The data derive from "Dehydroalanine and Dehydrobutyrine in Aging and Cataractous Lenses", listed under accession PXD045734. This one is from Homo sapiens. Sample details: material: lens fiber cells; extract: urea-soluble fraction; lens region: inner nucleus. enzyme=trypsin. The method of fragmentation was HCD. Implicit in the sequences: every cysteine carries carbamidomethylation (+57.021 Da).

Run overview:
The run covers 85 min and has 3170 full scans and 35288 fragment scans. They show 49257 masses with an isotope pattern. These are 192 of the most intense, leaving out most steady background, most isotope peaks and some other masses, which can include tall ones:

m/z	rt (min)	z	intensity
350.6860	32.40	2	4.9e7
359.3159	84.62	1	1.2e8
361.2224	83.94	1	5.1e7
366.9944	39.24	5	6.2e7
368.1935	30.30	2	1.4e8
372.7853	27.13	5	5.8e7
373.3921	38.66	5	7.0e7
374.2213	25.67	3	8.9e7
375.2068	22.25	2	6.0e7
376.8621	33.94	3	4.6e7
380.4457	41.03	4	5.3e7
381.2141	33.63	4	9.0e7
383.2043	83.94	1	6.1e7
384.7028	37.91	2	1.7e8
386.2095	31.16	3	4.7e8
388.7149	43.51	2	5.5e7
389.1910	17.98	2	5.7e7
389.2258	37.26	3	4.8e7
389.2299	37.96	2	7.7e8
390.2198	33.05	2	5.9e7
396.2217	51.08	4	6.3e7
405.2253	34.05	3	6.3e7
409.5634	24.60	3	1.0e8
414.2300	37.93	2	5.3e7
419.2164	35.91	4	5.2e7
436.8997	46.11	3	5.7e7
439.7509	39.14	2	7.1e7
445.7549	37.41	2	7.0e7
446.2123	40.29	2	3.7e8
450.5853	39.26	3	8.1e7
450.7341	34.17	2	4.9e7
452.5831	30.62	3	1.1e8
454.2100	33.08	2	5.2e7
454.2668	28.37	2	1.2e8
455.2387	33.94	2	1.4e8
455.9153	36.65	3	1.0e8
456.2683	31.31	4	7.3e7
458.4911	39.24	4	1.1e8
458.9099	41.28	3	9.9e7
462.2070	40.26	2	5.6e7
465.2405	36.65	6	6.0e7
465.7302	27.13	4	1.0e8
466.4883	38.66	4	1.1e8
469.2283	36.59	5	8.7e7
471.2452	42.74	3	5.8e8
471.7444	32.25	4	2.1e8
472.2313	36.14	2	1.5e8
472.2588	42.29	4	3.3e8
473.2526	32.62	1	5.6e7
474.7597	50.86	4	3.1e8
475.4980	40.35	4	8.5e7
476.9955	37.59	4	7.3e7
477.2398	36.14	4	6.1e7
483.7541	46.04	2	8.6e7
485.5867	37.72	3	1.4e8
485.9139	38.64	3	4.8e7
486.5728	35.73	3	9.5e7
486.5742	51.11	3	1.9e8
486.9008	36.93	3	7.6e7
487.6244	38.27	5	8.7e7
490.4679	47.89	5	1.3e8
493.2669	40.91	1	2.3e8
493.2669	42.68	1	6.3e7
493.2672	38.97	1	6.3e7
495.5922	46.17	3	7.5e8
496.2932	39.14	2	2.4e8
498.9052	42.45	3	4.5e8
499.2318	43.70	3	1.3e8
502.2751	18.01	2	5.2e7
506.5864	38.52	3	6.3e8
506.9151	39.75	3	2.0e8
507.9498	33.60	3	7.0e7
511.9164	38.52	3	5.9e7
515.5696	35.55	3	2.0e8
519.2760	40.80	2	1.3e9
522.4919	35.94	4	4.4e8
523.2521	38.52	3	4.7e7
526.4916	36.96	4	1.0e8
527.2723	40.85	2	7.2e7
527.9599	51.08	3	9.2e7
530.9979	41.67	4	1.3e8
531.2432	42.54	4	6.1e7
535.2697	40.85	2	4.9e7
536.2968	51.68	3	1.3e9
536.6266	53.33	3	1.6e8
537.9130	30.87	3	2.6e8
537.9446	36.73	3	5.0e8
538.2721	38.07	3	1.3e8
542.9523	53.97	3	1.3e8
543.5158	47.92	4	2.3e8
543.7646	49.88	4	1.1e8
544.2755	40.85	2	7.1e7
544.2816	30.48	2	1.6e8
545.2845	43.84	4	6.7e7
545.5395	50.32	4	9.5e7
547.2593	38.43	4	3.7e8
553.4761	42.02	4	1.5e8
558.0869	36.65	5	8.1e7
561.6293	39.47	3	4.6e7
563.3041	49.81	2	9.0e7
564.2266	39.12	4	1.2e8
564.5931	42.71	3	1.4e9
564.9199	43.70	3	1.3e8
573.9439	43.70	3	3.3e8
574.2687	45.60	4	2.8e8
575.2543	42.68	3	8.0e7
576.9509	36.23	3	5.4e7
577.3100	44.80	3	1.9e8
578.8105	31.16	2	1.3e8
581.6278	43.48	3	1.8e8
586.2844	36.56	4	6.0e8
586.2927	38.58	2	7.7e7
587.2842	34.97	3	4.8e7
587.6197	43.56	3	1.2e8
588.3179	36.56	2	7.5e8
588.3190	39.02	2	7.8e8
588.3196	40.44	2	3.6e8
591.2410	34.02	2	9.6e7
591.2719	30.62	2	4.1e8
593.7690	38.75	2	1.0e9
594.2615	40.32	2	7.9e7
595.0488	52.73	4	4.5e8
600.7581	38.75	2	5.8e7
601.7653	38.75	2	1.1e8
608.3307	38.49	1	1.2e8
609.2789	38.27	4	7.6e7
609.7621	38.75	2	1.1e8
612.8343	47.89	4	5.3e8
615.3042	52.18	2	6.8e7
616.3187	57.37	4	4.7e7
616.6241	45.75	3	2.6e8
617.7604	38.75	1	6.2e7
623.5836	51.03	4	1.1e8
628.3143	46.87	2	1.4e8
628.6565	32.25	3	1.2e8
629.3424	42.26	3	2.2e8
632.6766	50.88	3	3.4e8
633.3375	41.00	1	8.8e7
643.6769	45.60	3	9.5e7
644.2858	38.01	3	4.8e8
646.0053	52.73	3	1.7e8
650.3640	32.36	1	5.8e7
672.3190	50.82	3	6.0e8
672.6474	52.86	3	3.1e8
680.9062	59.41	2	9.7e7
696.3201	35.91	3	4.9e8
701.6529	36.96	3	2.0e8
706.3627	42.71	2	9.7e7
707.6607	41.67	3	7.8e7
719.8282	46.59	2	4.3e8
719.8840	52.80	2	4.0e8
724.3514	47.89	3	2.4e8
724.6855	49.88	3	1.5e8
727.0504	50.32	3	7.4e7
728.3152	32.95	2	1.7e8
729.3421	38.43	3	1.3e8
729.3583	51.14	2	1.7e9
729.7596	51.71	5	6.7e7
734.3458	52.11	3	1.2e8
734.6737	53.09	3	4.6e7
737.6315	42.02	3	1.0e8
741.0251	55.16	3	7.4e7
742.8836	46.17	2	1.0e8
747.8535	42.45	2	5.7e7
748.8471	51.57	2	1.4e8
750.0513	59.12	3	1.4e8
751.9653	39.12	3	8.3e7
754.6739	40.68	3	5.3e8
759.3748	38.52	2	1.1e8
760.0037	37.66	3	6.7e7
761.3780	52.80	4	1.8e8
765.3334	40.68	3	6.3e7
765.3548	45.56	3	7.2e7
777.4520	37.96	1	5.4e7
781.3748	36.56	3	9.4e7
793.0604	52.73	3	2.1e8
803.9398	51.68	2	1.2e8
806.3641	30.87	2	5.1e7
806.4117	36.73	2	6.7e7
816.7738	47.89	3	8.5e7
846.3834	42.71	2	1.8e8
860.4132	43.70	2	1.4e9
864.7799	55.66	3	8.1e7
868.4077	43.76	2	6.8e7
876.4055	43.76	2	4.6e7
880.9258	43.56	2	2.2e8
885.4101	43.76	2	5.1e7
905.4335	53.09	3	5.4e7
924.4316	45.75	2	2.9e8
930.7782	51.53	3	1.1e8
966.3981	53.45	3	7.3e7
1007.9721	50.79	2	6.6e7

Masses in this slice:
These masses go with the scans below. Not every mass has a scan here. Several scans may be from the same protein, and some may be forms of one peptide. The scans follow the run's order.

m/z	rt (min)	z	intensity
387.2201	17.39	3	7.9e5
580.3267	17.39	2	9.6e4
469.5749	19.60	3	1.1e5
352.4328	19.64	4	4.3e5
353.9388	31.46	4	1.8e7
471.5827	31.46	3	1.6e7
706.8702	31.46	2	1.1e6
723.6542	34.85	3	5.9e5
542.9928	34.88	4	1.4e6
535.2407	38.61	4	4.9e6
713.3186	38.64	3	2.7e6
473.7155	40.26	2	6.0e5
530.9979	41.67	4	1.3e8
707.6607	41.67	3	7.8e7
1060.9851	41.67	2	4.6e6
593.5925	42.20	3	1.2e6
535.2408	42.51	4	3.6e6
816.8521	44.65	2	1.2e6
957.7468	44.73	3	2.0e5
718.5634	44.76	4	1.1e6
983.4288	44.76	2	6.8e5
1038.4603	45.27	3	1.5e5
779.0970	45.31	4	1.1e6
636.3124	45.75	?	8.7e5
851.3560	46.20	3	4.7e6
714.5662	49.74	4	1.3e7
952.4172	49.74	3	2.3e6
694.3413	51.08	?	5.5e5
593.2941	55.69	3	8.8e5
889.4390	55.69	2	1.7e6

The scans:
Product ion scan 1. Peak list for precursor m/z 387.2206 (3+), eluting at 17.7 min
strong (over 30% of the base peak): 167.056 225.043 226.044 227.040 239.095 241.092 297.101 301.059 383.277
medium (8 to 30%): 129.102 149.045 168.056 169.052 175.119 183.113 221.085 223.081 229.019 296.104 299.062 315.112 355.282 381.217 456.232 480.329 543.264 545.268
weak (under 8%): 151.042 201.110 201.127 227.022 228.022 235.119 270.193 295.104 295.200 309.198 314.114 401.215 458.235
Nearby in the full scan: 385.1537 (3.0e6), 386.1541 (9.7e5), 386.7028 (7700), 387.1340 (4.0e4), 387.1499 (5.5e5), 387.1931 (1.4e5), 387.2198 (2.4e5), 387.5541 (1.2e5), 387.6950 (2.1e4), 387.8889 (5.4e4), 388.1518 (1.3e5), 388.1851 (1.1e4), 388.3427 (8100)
Labelled peaks: y1 = 175.119; y4 = 456.232; y5 = 543.264; b2 = 270.193; b3 = 383.277; b4 = 480.329; b5(2+) = 309.198; a3 = 355.282
Best candidate: RLIPHSGSHR [0.90]
From: Gamma-crystallin D (CRYGD, P07320)

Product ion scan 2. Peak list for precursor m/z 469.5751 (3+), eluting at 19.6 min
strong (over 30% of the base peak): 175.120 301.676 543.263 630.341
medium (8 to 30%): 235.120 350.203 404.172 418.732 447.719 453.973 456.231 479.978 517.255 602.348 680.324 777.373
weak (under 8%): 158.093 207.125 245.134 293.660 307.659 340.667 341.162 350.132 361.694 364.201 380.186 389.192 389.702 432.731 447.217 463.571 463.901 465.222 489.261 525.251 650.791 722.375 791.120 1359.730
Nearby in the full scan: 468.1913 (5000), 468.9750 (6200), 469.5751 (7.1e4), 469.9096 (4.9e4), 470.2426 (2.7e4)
Compared with scan 1, the neutral mass is about 247.06 Da heavier. Shared peaks include scan 1's y1, y4 and y5. Moved by the same mass, divided by the ion's charge: that scan's b2 to 517.255 (b4 here), b3 to 630.341 (b5 here), b5(2+) to 432.731 (b7(2+) here).
Labelled peaks: y1 = 175.120; y4 = 456.231; y5 = 543.263; y6 = 680.324; y6(2+) = 340.667; y7 = 777.373; y7(2+) = 389.192; b3 = 404.172; b4 = 517.255; b5 = 630.341; b6(2+) = 364.201; b7(2+) = 432.731; y1-NH3 = 158.093; y5-H2O = 525.251; y7-H2O(2+) = 380.186; a4 = 489.261; a5 = 602.348; precursor-H2O(3+) = 463.571; precursor-NH3(3+) = 463.901; int PH-CO = 207.125; int PH = 235.120
Best candidate: SCRLIPHSGSHR [0.99]
From: Gamma-crystallin D (CRYGD, P07320)

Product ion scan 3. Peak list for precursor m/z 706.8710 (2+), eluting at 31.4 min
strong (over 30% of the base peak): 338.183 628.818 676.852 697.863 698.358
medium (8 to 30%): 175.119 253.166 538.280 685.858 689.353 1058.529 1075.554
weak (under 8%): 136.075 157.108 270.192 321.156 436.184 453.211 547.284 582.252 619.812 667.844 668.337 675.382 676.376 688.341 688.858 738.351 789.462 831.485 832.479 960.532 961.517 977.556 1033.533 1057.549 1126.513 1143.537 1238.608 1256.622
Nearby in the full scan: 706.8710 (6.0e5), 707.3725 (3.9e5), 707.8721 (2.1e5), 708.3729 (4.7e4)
Labelled peaks: y1 = 175.119; y2 = 338.183; y3 = 453.211; y4 = 582.252; y5 = 738.351; y8 = 1143.537; b2 = 270.192; b5 = 675.382; b6 = 831.485; b7 = 960.532; b8 = 1075.554; b8(2+) = 538.280; b9 = 1238.608; b9(2+) = 619.812; y1-H2O = 157.108; y2-NH3 = 321.156; y3-NH3 = 436.184; y8-NH3 = 1126.513; b2-NH3 = 253.166; b8-H2O = 1057.549; b8-NH3 = 1058.529; precursor-H2O(2+) = 697.863; precursor-NH3(2+) = 698.358; Imm-Y = 136.075
Best candidate: IRLYEREDYR [0.99]
From: Gamma-crystallin D (CRYGD, P07320)

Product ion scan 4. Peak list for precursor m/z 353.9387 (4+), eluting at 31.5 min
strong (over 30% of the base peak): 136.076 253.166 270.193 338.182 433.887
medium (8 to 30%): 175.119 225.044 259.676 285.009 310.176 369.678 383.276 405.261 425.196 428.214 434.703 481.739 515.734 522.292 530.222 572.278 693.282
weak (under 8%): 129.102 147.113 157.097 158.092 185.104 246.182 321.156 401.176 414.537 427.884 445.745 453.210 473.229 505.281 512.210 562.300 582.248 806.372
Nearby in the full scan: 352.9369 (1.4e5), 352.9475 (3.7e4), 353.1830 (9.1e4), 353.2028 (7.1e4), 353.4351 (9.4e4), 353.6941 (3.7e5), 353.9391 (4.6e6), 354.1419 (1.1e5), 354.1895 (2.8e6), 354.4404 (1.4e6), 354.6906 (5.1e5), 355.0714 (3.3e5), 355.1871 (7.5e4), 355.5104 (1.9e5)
Same neutral mass as scan 3, at another charge and at about the same time. Recurring here: that scan's b2, y1, y2, y3 and y4.
Labelled peaks: y1 = 175.119; y2 = 338.182; y3 = 453.210; y4 = 582.248; y5(2+) = 369.678; y7(2+) = 515.734; y8(2+) = 572.278; y9(3+) = 433.887; b2 = 270.193; b3 = 383.276; y1-NH3 = 158.092; y2-NH3 = 321.156; y6-H2O(2+) = 425.196; b2-NH3 = 253.166; int RED = 401.176; int ERED = 530.222; int RLYE = 562.300; Imm-Y = 136.076
Best candidate: IRLYEREDYR [0.99]
From: Gamma-crystallin D (CRYGD, P07320)

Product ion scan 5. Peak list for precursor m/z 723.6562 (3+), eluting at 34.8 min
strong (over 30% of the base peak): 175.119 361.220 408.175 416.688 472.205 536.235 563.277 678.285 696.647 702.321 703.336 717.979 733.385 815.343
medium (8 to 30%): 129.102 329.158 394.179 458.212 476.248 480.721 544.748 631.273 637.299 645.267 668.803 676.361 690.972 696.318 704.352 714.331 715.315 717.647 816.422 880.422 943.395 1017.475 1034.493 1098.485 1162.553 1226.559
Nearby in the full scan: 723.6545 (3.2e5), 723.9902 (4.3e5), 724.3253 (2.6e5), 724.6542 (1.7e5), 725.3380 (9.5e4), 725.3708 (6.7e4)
Labelled peaks: y1 = 175.119; y3 = 361.220; y4 = 476.248; y5 = 563.277; y6 = 676.361; y7 = 733.385; y8 = 880.422; y9 = 1098.485; y10 = 1226.559; b3 = 329.158; b6 = 678.285; b7 = 815.343; b7(2+) = 408.175; b8 = 943.395; b8(2+) = 472.205; b9(2+) = 536.235; b10(2+) = 645.267; y8-CH4SO = 816.422; y9-CH4SO = 1034.493; y10-CH4SO = 1162.553; y11-H2O(2+) = 668.803; precursor-CH4SO(3+) = 702.321; precursor-H2O(3+) = 717.647; precursor-NH3(3+) = 717.979
Best candidate: RGDYADHQQW(diox)M(ox)GLSDSVR [0.90]
From: Gamma-crystallin D (CRYGD, P07320)

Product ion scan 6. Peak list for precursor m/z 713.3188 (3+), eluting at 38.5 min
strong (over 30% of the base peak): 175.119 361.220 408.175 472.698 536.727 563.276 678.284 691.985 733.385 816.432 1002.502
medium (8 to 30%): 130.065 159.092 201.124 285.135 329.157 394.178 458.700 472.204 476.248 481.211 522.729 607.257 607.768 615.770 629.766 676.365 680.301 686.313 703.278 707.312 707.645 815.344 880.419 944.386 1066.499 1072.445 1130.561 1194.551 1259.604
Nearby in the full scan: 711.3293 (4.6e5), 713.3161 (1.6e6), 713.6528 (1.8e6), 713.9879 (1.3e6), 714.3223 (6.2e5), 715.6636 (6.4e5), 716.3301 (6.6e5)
Compared with scan 5, the neutral mass is about 31.01 Da lighter. Recurring here: scan 5's b7(2+), y1, y3, y4, y5, y6, y7 and y8. Shifted by that mass, divided by the ion's charge: that scan's b10(2+) to 629.766.
Labelled peaks: y1 = 175.119; y3 = 361.220; y4 = 476.248; y5 = 563.276; y6 = 676.365; y7 = 733.385; y8 = 880.419; y9 = 1066.499; y10 = 1194.551; b3 = 329.157; b6 = 678.284; b7 = 815.344; b7(2+) = 408.175; b8 = 944.386; b8(2+) = 472.698; b9 = 1072.445; b9(2+) = 536.727; b10(2+) = 629.766; b11(2+) = 703.278; y9-CH4SO = 1002.502; y10-CH4SO = 1130.561; y11-CH4SO = 1259.604; precursor-CH4SO(3+) = 691.985; precursor-H2O(3+) = 707.312; precursor-NH3(3+) = 707.645; int LS = 201.124; Imm-W = 159.092
Best candidate: RGDYADHQ(deam)QWM(ox)GLSDSVR [0.98]
From: Gamma-crystallin D (CRYGD, P07320)

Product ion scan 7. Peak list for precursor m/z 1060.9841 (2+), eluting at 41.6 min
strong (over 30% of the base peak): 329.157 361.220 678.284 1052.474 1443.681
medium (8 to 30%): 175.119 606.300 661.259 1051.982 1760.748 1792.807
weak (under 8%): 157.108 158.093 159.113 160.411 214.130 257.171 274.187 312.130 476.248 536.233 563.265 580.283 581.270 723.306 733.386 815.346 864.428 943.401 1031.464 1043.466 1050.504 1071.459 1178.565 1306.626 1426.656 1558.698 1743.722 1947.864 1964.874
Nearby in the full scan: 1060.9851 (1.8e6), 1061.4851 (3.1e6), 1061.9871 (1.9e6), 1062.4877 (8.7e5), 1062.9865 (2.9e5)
Compared with scan 6, the neutral mass is about 16.98 Da lighter. Recurring here: scan 6's b3, b6, b7, y1, y3, y4 and y7.
Labelled peaks: y1 = 175.119; y2 = 274.187; y3 = 361.220; y4 = 476.248; y7 = 733.386; y8 = 864.428; y9 = 1050.504; y10 = 1178.565; y11 = 1306.626; y12 = 1443.681; y15 = 1792.807; y17 = 1964.874; b2 = 214.130; b3 = 329.157; b6 = 678.284; b7 = 815.346; b8 = 943.401; b9 = 1071.459; b9(2+) = 536.233; b12(2+) = 723.306; b13 = 1558.698; b15 = 1760.748; y1-H2O = 157.108; y1-NH3 = 158.093; y10-NH3(2+) = 581.270; y12-NH3 = 1426.656; b3-NH3 = 312.130; b6-NH3 = 661.259; b15-NH3 = 1743.722; a9 = 1043.466; precursor-H2O(2+) = 1051.982; precursor-NH3(2+) = 1052.474
Best candidate: RGDYADHQQWMGLSDSVR [0.99]
From: Gamma-crystallin D (CRYGD, P07320)

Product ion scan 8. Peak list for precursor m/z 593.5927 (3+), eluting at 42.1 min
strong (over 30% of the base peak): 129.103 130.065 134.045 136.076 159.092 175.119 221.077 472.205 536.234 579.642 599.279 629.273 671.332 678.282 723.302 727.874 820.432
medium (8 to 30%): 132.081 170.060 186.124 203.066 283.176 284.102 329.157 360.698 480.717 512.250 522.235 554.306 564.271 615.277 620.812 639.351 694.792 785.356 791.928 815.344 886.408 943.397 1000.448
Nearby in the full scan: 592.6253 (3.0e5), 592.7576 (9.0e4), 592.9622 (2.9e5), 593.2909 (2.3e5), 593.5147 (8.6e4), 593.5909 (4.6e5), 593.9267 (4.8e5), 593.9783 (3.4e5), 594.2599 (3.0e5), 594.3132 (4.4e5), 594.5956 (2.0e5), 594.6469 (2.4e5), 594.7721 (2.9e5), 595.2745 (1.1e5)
Relative to scan 7, this peptide measures about 342.20 Da lighter. The peaks in common include scan 7's b3, b6, b7, b8, b9(2+) and b12(2+). Moved by the same mass: that scan's y4 to 134.045 (y1 here).
Labelled peaks: y1 = 134.045; y2 = 221.077; b3 = 329.157; b6 = 678.282; b7 = 815.344; b8 = 943.397; b8(2+) = 472.205; b9(2+) = 536.234; b10(2+) = 629.273; b11(2+) = 694.792; b12(2+) = 723.302; y2-H2O = 203.066; Imm-Y = 136.076; Imm-W = 159.092
Best candidate: RGDYADHQQWMGLSD [0.99]
From: Gamma-crystallin D (CRYGD, P07320)

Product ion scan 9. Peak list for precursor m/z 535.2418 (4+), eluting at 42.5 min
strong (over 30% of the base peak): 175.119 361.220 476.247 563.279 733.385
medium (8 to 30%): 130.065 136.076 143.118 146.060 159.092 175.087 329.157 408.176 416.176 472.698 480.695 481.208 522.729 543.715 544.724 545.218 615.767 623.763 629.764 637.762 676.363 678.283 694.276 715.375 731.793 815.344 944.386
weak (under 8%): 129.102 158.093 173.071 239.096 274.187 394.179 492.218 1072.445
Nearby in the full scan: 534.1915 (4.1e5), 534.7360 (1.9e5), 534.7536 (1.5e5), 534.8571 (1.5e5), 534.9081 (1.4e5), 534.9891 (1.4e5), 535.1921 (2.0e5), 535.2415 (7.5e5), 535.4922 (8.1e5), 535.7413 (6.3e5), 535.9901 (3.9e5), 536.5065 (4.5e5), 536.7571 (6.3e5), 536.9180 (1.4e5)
Same neutral mass as scan 6, at another charge, but 4 min later. Recurring here: scan 6's b9, b10(2+), y1, y3, y4, y5, y6 and y7.
Labelled peaks: y1 = 175.119; y2 = 274.187; y3 = 361.220; y4 = 476.247; y5 = 563.279; y6 = 676.363; y7 = 733.385; b3 = 329.157; b4 = 492.218; b6 = 678.283; b7 = 815.344; b7(2+) = 408.176; b8 = 944.386; b8(2+) = 472.698; b9 = 1072.445; b10(2+) = 629.764; b12(2+) = 731.793; y1-NH3 = 158.093; y7-H2O = 715.375; b11-H2O(2+) = 694.276; Imm-Y = 136.076; Imm-W = 159.092
Best candidate: RGDYADHQ(deam)QWM(ox)GLSDSVR [0.75]; alternatively RGDYADHQ(deam)QW(ox)MGLSDSVR [0.25]
Too few site-determining ions to place the modification firmly.
From: Gamma-crystallin D (CRYGD, P07320)

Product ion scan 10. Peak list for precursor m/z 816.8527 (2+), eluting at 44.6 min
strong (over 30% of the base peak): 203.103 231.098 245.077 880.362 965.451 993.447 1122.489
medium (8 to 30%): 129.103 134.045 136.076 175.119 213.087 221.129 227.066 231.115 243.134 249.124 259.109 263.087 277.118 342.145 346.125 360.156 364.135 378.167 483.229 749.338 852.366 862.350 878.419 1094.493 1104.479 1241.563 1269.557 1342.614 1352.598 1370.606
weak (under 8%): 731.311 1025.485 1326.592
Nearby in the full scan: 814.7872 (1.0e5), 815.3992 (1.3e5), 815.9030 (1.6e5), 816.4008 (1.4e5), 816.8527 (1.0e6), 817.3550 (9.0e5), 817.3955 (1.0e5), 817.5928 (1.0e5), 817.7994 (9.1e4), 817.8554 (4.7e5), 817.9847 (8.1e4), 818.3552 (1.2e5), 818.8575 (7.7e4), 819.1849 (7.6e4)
Labelled peaks: y1 = 134.045; y2 = 263.087; y3 = 364.135; b2 = 245.077; b7 = 880.362; b8 = 993.447; b9 = 1122.489; b10 = 1269.557; b11 = 1370.606; y3-H2O = 346.125; b2-H2O = 227.066; b6-H2O = 731.311; b7-H2O = 862.350; b9-H2O = 1104.479; b11-H2O = 1352.598; a7 = 852.366; a8 = 965.451; a9 = 1094.493; a10 = 1241.563; a11 = 1342.614; int TE-CO = 203.103; int TE-H2O = 213.087; int FT-CO = 221.129; int TE = 231.098; int FT-H2O = 231.115; int IE = 243.134; int FT = 249.124; int EF-H2O = 259.109; int EF = 277.118; int EFT-H2O = 360.156; int EFT = 378.167; Imm-Y = 136.076
Best candidate: EDYRGQMIEFTED [0.99]
From: Gamma-crystallin D (CRYGD, P07320)

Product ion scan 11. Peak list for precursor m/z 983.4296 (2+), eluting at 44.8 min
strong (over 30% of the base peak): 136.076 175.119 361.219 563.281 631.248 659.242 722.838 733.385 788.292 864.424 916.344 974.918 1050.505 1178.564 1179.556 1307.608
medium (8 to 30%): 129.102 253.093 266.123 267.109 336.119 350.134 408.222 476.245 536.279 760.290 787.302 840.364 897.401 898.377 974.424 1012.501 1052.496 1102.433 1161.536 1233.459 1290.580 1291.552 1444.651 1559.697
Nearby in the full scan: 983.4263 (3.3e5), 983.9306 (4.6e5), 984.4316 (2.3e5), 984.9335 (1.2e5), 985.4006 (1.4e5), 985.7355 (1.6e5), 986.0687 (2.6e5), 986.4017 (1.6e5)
Relative to scan 7, this peptide measures about 155.11 Da lighter. The peaks in common include scan 7's y1, y3, y4, y7, y8, y9 and y10. Shifted by that mass: that scan's b8 to 788.292 (b7 here), b9 to 916.344 (b8 here).
Labelled peaks: y1 = 175.119; y3 = 361.219; y4 = 476.245; y5 = 563.281; y7 = 733.385; y8 = 864.424; y9 = 1050.505; y10 = 1178.564; y11 = 1307.608; y12(2+) = 722.838; y13 = 1559.697; y15(2+) = 897.401; b3 = 336.119; b6 = 659.242; b7 = 788.292; b8 = 916.344; b9 = 1102.433; b10 = 1233.459; y10-NH3 = 1161.536; y11-NH3 = 1290.580; a6 = 631.248; a7 = 760.290; precursor-H2O(2+) = 974.424; precursor-NH3(2+) = 974.918; int DH = 253.093; int HQ(deam) = 267.109; int DYA = 350.134; Imm-Y = 136.076
Best candidate: GDYADHQ(deam)QWMGLSDSVR [0.55]; alternatively GDYADHQQ(deam)WMGLSDSVR [0.45]
Too few site-determining ions to place the modification firmly.
From: Gamma-crystallin D (CRYGD, P07320)

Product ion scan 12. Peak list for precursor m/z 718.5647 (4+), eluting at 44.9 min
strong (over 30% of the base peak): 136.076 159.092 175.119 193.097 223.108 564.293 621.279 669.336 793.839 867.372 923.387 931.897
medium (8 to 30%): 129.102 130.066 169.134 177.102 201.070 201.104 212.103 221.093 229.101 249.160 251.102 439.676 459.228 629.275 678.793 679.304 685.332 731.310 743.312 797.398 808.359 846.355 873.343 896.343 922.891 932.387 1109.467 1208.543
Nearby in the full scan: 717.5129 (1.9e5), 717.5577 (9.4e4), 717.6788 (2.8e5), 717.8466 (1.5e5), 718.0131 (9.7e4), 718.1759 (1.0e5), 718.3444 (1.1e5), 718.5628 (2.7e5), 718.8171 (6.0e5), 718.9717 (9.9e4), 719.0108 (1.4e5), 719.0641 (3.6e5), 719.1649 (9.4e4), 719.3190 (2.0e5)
Labelled peaks: y1 = 175.119; y9(2+) = 621.279; y10(2+) = 678.793; y11(2+) = 743.312; y12(2+) = 793.839; y13(2+) = 867.372; y14(2+) = 931.897; y14-H2O(2+) = 922.891; y14-NH3(2+) = 923.387; b6-H2O = 731.310; b7-H2O(2+) = 439.676; Imm-Y = 136.076
Best candidate: EDYRGQM(ox)IEFTEDCSCLQDRFR [0.90]
From: Gamma-crystallin D (CRYGD, P07320)

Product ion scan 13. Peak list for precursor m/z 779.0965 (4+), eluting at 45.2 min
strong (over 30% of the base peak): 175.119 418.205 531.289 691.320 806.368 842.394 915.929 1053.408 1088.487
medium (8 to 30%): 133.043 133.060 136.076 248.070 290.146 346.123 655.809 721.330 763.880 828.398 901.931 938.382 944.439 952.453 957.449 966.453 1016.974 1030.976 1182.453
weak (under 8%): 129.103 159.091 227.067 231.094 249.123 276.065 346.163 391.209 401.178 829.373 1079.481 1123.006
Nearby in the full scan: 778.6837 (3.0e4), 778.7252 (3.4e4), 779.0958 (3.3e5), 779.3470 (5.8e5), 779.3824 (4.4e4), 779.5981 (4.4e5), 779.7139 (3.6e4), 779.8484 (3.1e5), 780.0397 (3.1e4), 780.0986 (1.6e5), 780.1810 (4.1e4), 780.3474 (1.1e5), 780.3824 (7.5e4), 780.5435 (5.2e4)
Labelled peaks: y1 = 175.119; y2 = 290.146; y3 = 418.205; y4 = 531.289; y5 = 691.320; y5(2+) = 346.163; y7 = 938.382; y8 = 1053.408; y9 = 1182.453; b6 = 806.368; b10(2+) = 655.809; b11(2+) = 721.330; b13(2+) = 842.394; b14(2+) = 915.929; b15(2+) = 966.453; b16(2+) = 1030.976; b17(2+) = 1088.487; y3-NH3 = 401.178; b15-H2O(2+) = 957.449; b17-H2O(2+) = 1079.481; int CS = 248.070; int FT = 249.123; int DC = 276.065; int TED = 346.123; Imm-C(cam) = 133.043; Imm-Y = 136.076
Best candidate: LYEREDYRGQMIEFTEDCSCLQDR [0.99]
From: Gamma-crystallin D (CRYGD, P07320)

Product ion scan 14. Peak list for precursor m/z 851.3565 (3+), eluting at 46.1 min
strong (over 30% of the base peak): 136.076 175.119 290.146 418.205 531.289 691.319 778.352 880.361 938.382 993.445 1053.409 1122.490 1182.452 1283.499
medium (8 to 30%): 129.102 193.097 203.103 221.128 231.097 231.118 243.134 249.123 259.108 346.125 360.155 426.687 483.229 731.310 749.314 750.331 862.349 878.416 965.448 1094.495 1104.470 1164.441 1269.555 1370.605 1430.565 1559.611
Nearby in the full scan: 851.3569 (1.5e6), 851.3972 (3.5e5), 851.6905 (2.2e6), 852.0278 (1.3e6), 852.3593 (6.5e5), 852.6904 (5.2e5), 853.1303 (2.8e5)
Relative to scan 13, this peptide measures about 561.31 Da lighter. The peaks in common include scan 13's y1, y2, y3, y4, y5, y7, y8 and y9. Shifted by that mass, divided by the ion's charge: scan 13's b16(2+) to 750.331 (b12(2+) here).
Labelled peaks: y1 = 175.119; y2 = 290.146; y3 = 418.205; y4 = 531.289; y5 = 691.319; y6 = 778.352; y7 = 938.382; y8 = 1053.409; y9 = 1182.452; y10 = 1283.499; y11 = 1430.565; y12 = 1559.611; b6 = 749.314; b7 = 880.361; b8 = 993.445; b9 = 1122.490; b10 = 1269.555; b11 = 1370.605; b12(2+) = 750.331; y9-H2O = 1164.441; b6-H2O = 731.310; b7-H2O = 862.349; b9-H2O = 1104.470; a8 = 965.448; a9 = 1094.495; int TE-CO = 203.103; int FT-CO = 221.128; int TE = 231.097; int IE = 243.134; int FT = 249.123; int TED = 346.125; Imm-Y = 136.076
Best candidate: EDYRGQMIEFTEDCSCLQDR [0.99]
From: Gamma-crystallin D (CRYGD, P07320)

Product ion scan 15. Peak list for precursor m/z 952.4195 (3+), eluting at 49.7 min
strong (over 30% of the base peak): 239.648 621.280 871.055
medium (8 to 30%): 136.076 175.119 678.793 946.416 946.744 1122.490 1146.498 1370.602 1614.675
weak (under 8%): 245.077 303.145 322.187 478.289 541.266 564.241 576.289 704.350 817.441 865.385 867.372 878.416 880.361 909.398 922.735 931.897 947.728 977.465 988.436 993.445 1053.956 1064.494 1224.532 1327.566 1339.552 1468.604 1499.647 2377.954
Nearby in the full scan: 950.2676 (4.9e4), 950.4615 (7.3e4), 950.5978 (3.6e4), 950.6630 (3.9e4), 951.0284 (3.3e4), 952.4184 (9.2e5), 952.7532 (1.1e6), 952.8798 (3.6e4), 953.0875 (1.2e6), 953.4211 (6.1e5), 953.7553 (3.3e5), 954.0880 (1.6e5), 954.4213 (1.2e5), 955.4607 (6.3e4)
Against scan 12, this peptide measures about 15.99 Da lighter. The peaks in common include scan 12's y1, y9(2+), y10(2+), y13(2+) and y14(2+).
Labelled peaks: y1 = 175.119; y2 = 322.187; y3 = 478.289; y3(2+) = 239.648; y8(2+) = 541.266; y9(2+) = 621.280; y10(2+) = 678.793; y13(2+) = 867.372; y14(2+) = 931.897; y15(2+) = 988.436; y16(2+) = 1053.956; y18(2+) = 1146.498; y20(3+) = 871.055; y21(3+) = 909.398; b2 = 245.077; b4 = 564.241; b7 = 880.361; b8 = 993.445; b9 = 1122.490; b11 = 1370.602; b12 = 1499.647; b13 = 1614.675; b19 = 2377.954; y4-NH3 = 576.289; y5-NH3 = 704.350; y7-NH3 = 977.465; y8-NH3 = 1064.494; y10-NH3 = 1339.552; y11-NH3 = 1468.604; precursor-H2O(3+) = 946.416; precursor-NH3(3+) = 946.744; Imm-Y = 136.076
Best candidate: EDYRGQMIEFTEDCSCLQDRFR [0.99]
From: Gamma-crystallin D (CRYGD, P07320)

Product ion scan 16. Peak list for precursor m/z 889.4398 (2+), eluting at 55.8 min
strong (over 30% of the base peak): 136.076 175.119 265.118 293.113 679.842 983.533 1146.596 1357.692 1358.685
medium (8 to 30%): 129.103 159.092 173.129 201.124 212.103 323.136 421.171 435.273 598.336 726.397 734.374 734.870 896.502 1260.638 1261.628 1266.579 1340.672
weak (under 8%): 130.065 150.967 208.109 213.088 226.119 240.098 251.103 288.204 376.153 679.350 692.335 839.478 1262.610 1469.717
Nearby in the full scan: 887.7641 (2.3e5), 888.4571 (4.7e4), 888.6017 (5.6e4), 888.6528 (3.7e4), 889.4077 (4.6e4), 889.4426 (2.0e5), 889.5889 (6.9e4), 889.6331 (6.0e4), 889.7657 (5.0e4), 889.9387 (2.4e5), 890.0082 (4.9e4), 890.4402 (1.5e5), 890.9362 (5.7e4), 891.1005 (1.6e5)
Labelled peaks: y1 = 175.119; y2 = 288.204; y3 = 435.273; y4 = 598.336; y5 = 726.397; y6 = 839.478; y7 = 896.502; y8 = 983.533; y9 = 1146.596; y10 = 1260.638; y11 = 1357.692; y11(2+) = 679.350; b2 = 293.113; b3 = 421.171; y11-NH3 = 1340.672; y12-H2O(2+) = 734.374; y12-NH3(2+) = 734.870; a2 = 265.118; int PN = 212.103; int QP = 226.119; int YS = 251.103; Imm-Y = 136.076; y11 isotope = 1358.685
Best candidate: YEQPNYSGLQYFLR [0.99]
From: Gamma-crystallin D (CRYGD, P07320)

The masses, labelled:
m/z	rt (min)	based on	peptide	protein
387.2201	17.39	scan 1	RLIPHSGSHR	CRYGD
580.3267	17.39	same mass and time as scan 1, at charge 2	RLIPHSGSHR	CRYGD
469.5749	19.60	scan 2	SCRLIPHSGSHR	CRYGD
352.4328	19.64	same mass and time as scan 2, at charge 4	SCRLIPHSGSHR	CRYGD
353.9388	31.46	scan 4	IRLYEREDYR	CRYGD
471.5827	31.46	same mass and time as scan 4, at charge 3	IRLYEREDYR	CRYGD
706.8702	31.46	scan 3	IRLYEREDYR	CRYGD
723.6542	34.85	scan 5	RGDYADHQQW(diox)M(ox)GLSDSVR	CRYGD
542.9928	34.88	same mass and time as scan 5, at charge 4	RGDYADHQQW(diox)M(ox)GLSDSVR	CRYGD
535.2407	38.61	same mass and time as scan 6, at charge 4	RGDYADHQ(deam)QWM(ox)GLSDSVR	CRYGD
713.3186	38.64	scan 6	RGDYADHQ(deam)QWM(ox)GLSDSVR	CRYGD
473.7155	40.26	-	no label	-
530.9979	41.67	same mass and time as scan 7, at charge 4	RGDYADHQQWMGLSDSVR	CRYGD
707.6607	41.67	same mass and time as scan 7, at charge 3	RGDYADHQQWMGLSDSVR	CRYGD
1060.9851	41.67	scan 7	RGDYADHQQWMGLSDSVR	CRYGD
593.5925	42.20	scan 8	RGDYADHQQWMGLSD	CRYGD
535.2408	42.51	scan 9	RGDYADHQ(deam)QWM(ox)GLSDSVR (site uncertain)	CRYGD
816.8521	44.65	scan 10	EDYRGQMIEFTED	CRYGD
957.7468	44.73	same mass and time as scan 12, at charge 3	EDYRGQM(ox)IEFTEDCSCLQDRFR	CRYGD
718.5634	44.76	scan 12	EDYRGQM(ox)IEFTEDCSCLQDRFR	CRYGD
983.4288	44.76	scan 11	GDYADHQ(deam)QWMGLSDSVR (site uncertain)	CRYGD
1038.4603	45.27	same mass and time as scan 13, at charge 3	LYEREDYRGQMIEFTEDCSCLQDR	CRYGD
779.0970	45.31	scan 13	LYEREDYRGQMIEFTEDCSCLQDR	CRYGD
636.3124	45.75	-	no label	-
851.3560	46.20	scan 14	EDYRGQMIEFTEDCSCLQDR	CRYGD
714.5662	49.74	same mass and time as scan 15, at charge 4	EDYRGQMIEFTEDCSCLQDRFR	CRYGD
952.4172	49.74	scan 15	EDYRGQMIEFTEDCSCLQDRFR	CRYGD
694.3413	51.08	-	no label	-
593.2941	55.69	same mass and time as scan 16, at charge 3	YEQPNYSGLQYFLR	CRYGD
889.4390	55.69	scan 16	YEQPNYSGLQYFLR	CRYGD

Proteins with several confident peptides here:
- Scans 1, 2, 3, 4, 5, 6, 7, 8, 9, 10, 11, 12, 13, 14, 15 and 16: 11 peptides of Gamma-crystallin D (CRYGD, P07320). These scans cover residues 46-117 of its 174 residues.